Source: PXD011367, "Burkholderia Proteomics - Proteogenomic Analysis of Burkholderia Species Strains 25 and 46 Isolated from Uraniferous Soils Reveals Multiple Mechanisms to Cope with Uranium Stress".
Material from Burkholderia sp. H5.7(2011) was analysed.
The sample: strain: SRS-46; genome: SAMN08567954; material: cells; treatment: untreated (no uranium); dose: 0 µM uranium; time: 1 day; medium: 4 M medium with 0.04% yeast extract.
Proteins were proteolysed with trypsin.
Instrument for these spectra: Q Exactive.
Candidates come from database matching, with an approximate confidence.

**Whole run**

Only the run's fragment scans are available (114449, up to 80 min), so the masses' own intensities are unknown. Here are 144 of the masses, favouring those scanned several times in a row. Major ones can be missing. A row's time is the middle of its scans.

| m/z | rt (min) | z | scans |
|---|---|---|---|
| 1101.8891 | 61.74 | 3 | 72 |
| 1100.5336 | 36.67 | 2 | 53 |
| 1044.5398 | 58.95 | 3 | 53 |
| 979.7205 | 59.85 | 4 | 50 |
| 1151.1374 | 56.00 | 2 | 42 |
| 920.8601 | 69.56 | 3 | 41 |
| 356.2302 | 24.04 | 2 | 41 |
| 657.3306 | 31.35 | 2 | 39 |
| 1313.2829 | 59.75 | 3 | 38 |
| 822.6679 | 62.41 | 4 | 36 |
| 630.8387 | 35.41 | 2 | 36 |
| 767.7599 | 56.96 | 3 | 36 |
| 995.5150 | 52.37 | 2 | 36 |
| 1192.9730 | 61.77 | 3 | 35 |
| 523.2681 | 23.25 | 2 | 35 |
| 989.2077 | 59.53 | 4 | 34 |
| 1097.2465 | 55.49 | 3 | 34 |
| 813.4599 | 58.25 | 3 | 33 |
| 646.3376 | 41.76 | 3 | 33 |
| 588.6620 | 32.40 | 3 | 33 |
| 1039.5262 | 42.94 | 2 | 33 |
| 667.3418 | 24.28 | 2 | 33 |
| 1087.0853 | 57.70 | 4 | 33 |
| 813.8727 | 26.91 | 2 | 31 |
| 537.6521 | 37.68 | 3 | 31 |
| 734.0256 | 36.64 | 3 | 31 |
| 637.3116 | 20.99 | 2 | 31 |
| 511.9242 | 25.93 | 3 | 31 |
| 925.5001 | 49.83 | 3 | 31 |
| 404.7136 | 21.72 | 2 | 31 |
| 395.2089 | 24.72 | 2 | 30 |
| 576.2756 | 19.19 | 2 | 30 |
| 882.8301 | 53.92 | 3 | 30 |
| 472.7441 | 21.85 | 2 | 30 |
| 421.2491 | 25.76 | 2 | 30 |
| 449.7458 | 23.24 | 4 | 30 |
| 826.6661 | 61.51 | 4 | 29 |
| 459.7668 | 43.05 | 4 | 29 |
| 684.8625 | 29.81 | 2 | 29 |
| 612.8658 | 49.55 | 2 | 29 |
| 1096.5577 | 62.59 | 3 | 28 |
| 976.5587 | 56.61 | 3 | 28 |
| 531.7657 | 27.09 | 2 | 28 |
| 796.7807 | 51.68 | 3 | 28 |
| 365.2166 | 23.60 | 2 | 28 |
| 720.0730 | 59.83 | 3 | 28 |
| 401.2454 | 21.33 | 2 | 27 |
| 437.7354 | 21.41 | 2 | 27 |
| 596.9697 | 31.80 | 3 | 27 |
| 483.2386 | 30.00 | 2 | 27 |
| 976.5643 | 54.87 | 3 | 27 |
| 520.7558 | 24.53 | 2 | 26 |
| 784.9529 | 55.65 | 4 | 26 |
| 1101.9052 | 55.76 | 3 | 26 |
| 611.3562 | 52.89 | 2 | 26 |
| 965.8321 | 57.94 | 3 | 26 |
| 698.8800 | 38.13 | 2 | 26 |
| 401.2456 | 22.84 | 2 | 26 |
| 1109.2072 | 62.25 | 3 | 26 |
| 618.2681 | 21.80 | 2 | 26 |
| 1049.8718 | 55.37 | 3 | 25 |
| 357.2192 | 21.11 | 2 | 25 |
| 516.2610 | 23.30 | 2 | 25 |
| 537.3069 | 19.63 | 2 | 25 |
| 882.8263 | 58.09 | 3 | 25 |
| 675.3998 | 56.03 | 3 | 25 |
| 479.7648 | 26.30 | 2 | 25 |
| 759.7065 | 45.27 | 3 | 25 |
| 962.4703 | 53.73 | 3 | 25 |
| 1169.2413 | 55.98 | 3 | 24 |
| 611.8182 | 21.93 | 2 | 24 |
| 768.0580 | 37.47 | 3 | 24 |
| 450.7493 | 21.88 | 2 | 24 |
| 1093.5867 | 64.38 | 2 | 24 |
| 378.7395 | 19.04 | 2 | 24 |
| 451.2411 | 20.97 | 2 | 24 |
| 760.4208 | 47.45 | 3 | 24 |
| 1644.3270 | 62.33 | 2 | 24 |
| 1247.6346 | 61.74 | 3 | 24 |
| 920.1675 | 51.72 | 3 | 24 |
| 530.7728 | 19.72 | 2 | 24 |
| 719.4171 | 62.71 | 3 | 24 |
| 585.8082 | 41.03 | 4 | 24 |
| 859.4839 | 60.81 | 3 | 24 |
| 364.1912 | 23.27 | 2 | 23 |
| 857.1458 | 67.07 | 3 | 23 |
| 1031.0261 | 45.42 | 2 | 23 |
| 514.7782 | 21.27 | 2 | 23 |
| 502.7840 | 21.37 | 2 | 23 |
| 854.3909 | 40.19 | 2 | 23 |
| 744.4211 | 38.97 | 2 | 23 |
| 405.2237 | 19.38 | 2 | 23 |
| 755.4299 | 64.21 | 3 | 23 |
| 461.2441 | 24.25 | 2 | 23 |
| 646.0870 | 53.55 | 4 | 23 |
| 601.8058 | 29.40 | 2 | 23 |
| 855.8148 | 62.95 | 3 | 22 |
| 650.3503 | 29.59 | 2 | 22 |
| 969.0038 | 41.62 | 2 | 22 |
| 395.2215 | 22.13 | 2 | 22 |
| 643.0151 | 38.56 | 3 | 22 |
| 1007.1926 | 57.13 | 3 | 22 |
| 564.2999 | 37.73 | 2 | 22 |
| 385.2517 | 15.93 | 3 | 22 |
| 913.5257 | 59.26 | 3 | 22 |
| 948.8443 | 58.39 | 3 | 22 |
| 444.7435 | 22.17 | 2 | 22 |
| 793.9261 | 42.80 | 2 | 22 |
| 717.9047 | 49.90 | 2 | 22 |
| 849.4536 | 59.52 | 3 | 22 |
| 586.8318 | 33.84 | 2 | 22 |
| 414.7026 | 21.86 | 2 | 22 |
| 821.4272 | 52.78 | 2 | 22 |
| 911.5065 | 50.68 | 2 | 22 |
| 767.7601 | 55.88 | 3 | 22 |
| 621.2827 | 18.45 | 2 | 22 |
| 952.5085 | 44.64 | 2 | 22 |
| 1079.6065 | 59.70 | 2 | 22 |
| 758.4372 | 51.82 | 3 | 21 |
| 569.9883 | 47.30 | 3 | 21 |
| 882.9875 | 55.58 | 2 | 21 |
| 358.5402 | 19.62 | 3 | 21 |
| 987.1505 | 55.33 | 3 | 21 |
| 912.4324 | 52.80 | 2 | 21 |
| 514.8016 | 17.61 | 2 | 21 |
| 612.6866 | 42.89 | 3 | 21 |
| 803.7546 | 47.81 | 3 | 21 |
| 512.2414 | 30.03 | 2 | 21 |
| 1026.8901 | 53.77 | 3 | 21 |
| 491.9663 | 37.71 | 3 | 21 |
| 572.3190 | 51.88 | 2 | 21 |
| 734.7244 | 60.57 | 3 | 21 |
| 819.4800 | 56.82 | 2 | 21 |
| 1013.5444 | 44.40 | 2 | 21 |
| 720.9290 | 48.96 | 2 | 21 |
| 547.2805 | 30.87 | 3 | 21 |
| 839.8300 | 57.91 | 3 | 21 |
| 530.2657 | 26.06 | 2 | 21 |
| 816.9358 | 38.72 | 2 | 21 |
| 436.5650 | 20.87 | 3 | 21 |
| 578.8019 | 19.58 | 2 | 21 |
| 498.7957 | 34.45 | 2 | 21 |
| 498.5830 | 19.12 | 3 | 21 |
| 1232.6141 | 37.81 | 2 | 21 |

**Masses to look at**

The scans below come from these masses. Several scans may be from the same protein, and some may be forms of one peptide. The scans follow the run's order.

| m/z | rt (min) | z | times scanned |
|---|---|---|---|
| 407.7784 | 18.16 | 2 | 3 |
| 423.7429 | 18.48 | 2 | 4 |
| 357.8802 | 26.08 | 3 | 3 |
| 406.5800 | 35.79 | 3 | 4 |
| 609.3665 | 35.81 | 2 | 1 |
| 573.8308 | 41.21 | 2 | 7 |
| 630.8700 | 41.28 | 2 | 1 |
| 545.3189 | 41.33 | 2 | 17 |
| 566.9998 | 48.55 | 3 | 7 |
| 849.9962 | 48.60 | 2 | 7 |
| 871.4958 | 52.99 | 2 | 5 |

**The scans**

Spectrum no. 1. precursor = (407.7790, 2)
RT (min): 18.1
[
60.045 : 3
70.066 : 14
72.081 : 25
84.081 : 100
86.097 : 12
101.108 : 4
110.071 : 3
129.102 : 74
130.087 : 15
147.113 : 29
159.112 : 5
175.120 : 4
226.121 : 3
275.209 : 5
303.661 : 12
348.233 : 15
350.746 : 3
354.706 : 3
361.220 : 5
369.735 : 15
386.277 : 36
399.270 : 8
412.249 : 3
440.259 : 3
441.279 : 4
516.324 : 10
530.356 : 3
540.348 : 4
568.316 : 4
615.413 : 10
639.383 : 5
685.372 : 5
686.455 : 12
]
Peptide call: KAAGIVKK - probable
Peaks accounted for:
  72.081 Imm-V
  84.081 Imm-K-NH3
  86.097 Imm-L/I
  101.108 a1
  129.102 y1-H2O
  130.087 y1-NH3
  147.113 y1
  275.209 y2
  399.270 prec-NH3^2
  441.279 b5
  540.348 b6
  615.413 y6
  686.455 y7

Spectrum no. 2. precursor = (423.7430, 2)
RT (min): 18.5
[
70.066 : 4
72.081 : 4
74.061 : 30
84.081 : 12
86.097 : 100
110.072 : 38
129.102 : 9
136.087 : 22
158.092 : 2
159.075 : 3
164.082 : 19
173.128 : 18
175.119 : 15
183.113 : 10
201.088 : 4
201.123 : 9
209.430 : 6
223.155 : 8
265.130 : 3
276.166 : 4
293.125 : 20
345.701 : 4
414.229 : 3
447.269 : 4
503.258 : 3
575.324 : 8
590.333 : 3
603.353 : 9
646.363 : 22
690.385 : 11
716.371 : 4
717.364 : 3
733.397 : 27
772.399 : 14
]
Peptide call: ISAQK[+43.0058]TR - probable
Peaks accounted for:
  74.061 Imm-T
  86.097 Imm-L/I
  158.092 y1-NH3
  159.075 int. SA
  173.128 a2
  175.119 y1
  183.113 b2-H2O
  201.123 b2
  276.166 y2
  447.269 y3
  575.324 y4
  646.363 y5
  716.371 y6-NH3
  733.397 y6

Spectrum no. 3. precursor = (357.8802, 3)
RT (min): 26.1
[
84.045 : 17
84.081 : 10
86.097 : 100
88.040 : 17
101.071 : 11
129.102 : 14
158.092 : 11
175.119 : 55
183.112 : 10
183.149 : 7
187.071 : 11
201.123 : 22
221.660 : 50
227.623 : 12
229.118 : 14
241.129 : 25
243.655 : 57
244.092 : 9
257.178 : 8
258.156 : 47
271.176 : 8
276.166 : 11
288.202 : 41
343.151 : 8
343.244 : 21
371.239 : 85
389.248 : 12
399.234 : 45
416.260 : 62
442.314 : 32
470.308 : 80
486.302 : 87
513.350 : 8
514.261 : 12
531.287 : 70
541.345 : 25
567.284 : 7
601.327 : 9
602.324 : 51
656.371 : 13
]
Peptide call: TRLVADQIR - secure
Peaks accounted for:
  84.045 Imm-Q-NH3
  86.097 Imm-L/I
  88.040 Imm-D
  101.071 Imm-Q
  158.092 y1-NH3
  175.119 y1
  187.071 int. AD
  241.129 b2-NH3
  244.092 int. DQ
  258.156 b2
  271.176 b5^2
  288.202 y2
  343.244 a3
  371.239 b3
  399.234 y3-NH3
  416.260 y3
  442.314 a4
  470.308 b4
  513.350 a5
  514.261 y4-NH3
  531.287 y4
  541.345 b5
  602.324 y5
  656.371 b6

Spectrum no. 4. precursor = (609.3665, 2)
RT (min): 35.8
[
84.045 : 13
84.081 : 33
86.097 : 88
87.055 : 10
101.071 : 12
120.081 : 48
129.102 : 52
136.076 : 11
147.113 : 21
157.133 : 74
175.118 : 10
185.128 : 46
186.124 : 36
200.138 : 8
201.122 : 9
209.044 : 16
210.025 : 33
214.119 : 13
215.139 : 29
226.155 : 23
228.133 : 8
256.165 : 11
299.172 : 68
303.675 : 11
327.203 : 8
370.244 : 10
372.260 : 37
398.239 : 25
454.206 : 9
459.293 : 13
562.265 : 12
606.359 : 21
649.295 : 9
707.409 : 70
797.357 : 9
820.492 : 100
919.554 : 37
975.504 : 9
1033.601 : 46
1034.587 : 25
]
Peptide call: ALNVLTFSPKK - secure
Peaks accounted for:
  84.081 Imm-K-NH3
  86.097 Imm-L/I
  87.055 Imm-N
  120.081 Imm-F
  129.102 y1-H2O
  147.113 y1
  157.133 a2
  185.128 b2
  186.124 int. NV-CO
  200.138 int. LN-CO
  214.119 int. NV
  215.139 int. LT
  226.155 int. PK
  228.133 int. LN
  299.172 b3
  327.203 int. LNV
  370.244 a4
  372.260 y3
  398.239 b4
  459.293 y4
  606.359 y5
  707.409 y6
  820.492 y7
  919.554 y8
  1033.601 y9

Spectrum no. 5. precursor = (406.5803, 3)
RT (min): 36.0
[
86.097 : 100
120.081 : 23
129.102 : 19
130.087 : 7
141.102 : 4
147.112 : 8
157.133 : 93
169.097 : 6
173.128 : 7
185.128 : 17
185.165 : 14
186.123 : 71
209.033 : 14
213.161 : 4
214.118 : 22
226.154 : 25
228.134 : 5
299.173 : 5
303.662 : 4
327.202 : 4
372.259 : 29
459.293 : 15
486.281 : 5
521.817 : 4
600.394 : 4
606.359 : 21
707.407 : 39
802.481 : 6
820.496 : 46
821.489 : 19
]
The same neutral mass as scan 4, in a different charge state and at about the same time. Shared peaks include that scan's b2, b3, y1, y3, y4, y5, y6 and y7.
Peptide call: ALNVLTFSPKK - secure
Peaks accounted for:
  86.097 Imm-L/I
  120.081 Imm-F
  129.102 y1-H2O
  130.087 y1-NH3
  147.112 y1
  157.133 a2
  185.128 b2
  185.165 int. VL-CO
  186.123 int. NV-CO
  213.161 int. VL
  214.118 int. NV
  226.154 int. PK
  228.134 int. LN
  299.173 b3
  327.202 int. LNV
  372.259 y3
  459.293 y4
  606.359 y5
  707.407 y6
  802.481 y7-H2O
  820.496 y7

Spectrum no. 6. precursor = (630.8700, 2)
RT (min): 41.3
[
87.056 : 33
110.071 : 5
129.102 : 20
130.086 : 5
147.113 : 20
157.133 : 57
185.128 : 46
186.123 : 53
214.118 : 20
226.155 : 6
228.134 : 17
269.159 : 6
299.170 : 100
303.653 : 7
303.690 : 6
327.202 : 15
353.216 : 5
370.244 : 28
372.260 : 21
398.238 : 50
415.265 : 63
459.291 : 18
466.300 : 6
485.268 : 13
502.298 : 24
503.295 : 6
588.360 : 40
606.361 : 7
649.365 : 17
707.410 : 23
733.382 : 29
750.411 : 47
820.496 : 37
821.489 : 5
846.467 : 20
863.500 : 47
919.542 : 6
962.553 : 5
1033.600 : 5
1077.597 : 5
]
Compared with scan 5, the neutral mass is about 43.01 Da heavier. Shared peaks include that scan's b2, b3 and y1. Shifted by that mass: scan 5's y3 to 415.265, y4 to 502.298, y5 to 649.365, y6 to 750.411, y7 to 863.500.
Peptide call: ALNVLTFSPK[+43.0058]K - probable
Peaks accounted for:
  87.056 Imm-N
  129.102 y1-H2O
  130.086 y1-NH3
  147.113 y1
  157.133 a2
  185.128 b2
  186.123 int. NV-CO
  214.118 int. NV
  228.134 int. LN
  269.159 int. PK[+43.0058]
  299.170 b3
  327.202 int. LNV
  370.244 a4
  398.238 b4
  415.265 y3
  485.268 y4-NH3
  502.298 y4
  649.365 y5
  733.382 y6-NH3
  750.411 y6
  846.467 b8
  863.500 y7

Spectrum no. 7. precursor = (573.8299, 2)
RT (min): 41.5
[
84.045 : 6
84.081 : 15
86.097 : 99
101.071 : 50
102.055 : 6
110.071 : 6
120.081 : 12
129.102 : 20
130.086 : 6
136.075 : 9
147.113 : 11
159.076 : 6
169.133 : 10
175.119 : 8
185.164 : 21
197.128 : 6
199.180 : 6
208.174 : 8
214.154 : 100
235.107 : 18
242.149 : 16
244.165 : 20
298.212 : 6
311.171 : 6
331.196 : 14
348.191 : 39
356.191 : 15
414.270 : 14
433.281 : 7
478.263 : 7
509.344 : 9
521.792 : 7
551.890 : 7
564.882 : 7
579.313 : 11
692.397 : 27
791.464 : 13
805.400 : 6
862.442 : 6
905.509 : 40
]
Peptide call: [+57.0215]-ALNVLTFSPK - favoured
Peaks accounted for:
  84.081 Imm-K-NH3
  86.097 Imm-L/I
  101.071 a1
  120.081 Imm-F
  129.102 y1-H2O
  130.086 y1-NH3
  147.113 y1
  214.154 a2
  235.107 int. FS
  242.149 b2
  244.165 y2
  331.196 y3
  356.191 b3
  478.263 y4
  579.313 y5
  692.397 y6
  791.464 y7
  905.509 y8

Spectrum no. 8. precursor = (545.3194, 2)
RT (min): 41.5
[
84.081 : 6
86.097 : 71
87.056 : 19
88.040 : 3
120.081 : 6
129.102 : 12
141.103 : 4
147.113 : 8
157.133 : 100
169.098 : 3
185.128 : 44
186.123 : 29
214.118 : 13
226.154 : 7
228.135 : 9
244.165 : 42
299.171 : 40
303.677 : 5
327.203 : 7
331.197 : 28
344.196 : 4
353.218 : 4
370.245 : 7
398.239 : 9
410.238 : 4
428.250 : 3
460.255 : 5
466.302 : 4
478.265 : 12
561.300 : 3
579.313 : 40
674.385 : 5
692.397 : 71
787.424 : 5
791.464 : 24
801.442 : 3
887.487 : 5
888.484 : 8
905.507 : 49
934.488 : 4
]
Compared with scan 4, the neutral mass is about 128.09 Da lighter. Recurring here: that scan's b2, b3, b4 and y1. Shifted by that mass: scan 4's y3 to 244.165 (y2 here), y4 to 331.197 (y3 here), y5 to 478.265 (y4 here), y6 to 579.313 (y5 here), y7 to 692.397 (y6 here).
Peptide call: ALNVLTFSPK - secure
Peaks accounted for:
  84.081 Imm-K-NH3
  86.097 Imm-L/I
  87.056 Imm-N
  120.081 Imm-F
  129.102 y1-H2O
  147.113 y1
  157.133 a2
  185.128 b2
  186.123 int. NV-CO
  214.118 int. NV
  226.154 y2-H2O
  228.135 int. LN
  244.165 y2
  299.171 b3
  327.203 int. LNV
  331.197 y3
  370.245 a4
  398.239 b4
  428.250 int. NVLT
  460.255 y4-H2O
  478.265 y4
  561.300 y5-H2O
  579.313 y5
  674.385 y6-H2O
  692.397 y6
  791.464 y7
  888.484 y8-NH3
  905.507 y8

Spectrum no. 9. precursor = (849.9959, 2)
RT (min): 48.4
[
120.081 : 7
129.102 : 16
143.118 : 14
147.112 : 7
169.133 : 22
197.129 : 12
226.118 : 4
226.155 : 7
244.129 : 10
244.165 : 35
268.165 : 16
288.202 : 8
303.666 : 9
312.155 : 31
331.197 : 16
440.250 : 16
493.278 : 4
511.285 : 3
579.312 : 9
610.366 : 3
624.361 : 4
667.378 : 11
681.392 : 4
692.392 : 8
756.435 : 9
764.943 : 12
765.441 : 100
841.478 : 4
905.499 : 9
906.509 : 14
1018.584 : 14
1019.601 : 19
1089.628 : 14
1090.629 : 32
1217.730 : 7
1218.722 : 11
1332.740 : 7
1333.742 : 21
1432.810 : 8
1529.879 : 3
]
Compared with scan 8, the neutral mass is about 609.35 Da heavier. Recurring here: scan 8's y1, y2, y3, y5, y6 and y8.
Peptide call: GLPVDKALNVLTFSPK - secure
Peaks accounted for:
  120.081 Imm-F
  129.102 y1-H2O
  143.118 a2
  147.112 y1
  226.155 y2-H2O
  244.165 y2
  268.165 b3
  312.155 int. PVD
  331.197 y3
  440.250 int. PVDK
  511.285 int. PVDKA
  579.312 y5
  610.366 b6
  681.392 b7
  692.392 y6
  756.435 y14-NH3^2
  764.943 y14^2
  841.478 prec-NH3^2
  905.499 y8
  1018.584 y9
  1089.628 y10
  1217.730 y11
  1332.740 y12

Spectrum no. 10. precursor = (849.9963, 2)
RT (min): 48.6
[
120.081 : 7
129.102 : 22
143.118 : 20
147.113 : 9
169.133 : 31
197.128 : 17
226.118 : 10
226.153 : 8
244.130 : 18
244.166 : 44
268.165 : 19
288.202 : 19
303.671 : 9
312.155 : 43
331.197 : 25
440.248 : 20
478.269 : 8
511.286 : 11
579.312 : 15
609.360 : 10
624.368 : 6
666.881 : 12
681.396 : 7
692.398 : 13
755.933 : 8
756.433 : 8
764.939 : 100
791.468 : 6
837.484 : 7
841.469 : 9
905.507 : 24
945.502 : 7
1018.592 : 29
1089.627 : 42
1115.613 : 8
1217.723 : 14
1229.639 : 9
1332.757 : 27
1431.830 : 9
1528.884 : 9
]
The same precursor as scan 9 and at about the same time. Recurring here: that scan's y5, y6, y8, y9, y10, y11, y12 and y14^2.
Peptide call: GLPVDKALNVLTFSPK - secure
Peaks accounted for:
  120.081 Imm-F
  129.102 y1-H2O
  143.118 a2
  147.113 y1
  169.133 int. PV-CO
  197.128 int. PV
  226.153 y2-H2O
  244.130 int. DK
  244.166 y2
  268.165 b3
  312.155 int. PVD
  331.197 y3
  440.248 int. PVDK
  478.269 y4
  511.286 int. PVDKA
  579.312 y5
  609.360 y11^2
  624.368 int. PVDKAL
  666.881 y12^2
  681.396 b7
  692.398 y6
  755.933 y14-H2O^2
  756.433 y14-NH3^2
  764.939 y14^2
  791.468 y7
  841.469 prec-NH3^2
  905.507 y8
  1018.592 y9
  1089.627 y10
  1217.723 y11
  1332.757 y12
  1431.830 y13
  1528.884 y14

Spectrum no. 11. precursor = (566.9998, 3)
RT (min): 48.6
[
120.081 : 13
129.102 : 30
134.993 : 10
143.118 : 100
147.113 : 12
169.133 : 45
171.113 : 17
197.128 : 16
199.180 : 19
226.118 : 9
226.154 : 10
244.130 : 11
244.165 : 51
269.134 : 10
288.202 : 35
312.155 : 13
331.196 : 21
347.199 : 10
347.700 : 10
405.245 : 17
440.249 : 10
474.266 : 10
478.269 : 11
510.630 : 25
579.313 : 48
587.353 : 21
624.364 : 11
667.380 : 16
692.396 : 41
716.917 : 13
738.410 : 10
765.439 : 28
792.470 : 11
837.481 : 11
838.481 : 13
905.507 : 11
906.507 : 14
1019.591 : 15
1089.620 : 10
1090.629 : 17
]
The same neutral mass as scan 9, in a different charge state and at about the same time. Shared peaks include scan 9's y1, y2, y3, y5, y6, y8 and y10.
Peptide call: GLPVDKALNVLTFSPK - secure
Peaks accounted for:
  120.081 Imm-F
  129.102 y1-H2O
  143.118 a2
  147.113 y1
  169.133 int. PV-CO
  171.113 b2
  197.128 int. PV
  226.154 y2-H2O
  244.130 int. DK
  244.165 y2
  312.155 int. PVD
  331.196 y3
  440.249 int. PVDK
  478.269 y4
  579.313 y5
  692.396 y6
  905.507 y8
  1089.620 y10

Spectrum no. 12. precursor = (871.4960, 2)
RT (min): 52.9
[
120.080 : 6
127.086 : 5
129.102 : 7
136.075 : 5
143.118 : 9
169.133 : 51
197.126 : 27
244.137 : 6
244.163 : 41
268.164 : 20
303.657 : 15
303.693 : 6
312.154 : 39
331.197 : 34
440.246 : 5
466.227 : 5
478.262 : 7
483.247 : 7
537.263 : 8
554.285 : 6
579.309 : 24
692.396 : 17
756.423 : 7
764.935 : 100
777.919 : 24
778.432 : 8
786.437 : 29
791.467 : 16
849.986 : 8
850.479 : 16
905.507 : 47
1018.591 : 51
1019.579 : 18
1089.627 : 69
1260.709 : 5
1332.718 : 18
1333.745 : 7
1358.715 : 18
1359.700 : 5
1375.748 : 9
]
Against scan 10, the neutral mass is about 43.00 Da heavier. The peaks in common include that scan's y3, y4, y5, y6, y7, y8, y9 and y10. Moved by the same mass, divided by the ion's charge: scan 10's y11 to 1260.709, y12 to 1375.748, y14^2 to 786.437.
Peptide call: GLPVDK[+43.0058]ALNVLTFSPK - probable
Peaks accounted for:
  120.080 Imm-F
  129.102 y1-H2O
  143.118 a2
  169.133 int. PV-CO
  197.126 int. PV
  244.163 y2
  268.164 b3
  312.154 int. PVD
  331.197 y3
  478.262 y4
  554.285 int. PVDK[+43.0058]A
  579.309 y5
  692.396 y6
  777.919 y14-NH3^2
  786.437 y14^2
  791.467 y7
  905.507 y8
  1018.591 y9
  1089.627 y10
  1260.709 y11
  1358.715 y12-NH3
  1375.748 y12

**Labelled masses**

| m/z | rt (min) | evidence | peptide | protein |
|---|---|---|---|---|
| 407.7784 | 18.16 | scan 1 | KAAGIVKK | rplV |
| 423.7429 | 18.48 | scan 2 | ISAQK[+43.0058]TR | rplV |
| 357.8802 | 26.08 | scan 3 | TRLVADQIR | rplV |
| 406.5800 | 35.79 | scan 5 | ALNVLTFSPKK | rplV |
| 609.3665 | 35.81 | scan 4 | ALNVLTFSPKK | rplV |
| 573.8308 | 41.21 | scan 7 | [+57.0215]-ALNVLTFSPK (uncertain) | rplV, if the peptide is right |
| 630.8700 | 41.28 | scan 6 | ALNVLTFSPK[+43.0058]K | rplV |
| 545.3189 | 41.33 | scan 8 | ALNVLTFSPK | rplV |
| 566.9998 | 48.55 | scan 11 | GLPVDKALNVLTFSPK | rplV |
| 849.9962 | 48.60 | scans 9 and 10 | GLPVDKALNVLTFSPK | rplV |
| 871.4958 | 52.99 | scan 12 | GLPVDK[+43.0058]ALNVLTFSPK | rplV |

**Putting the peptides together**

- Scans 1, 2, 3, 4, 5, 6, 8, 9, 10, 11 and 12: 6 peptides of Large ribosomal subunit protein uL22 (rplV, A0A081V0Y1, Burkholderia cepacia). These scans cover residues 12-49 of its 109 residues. Scan 7 may belong here too.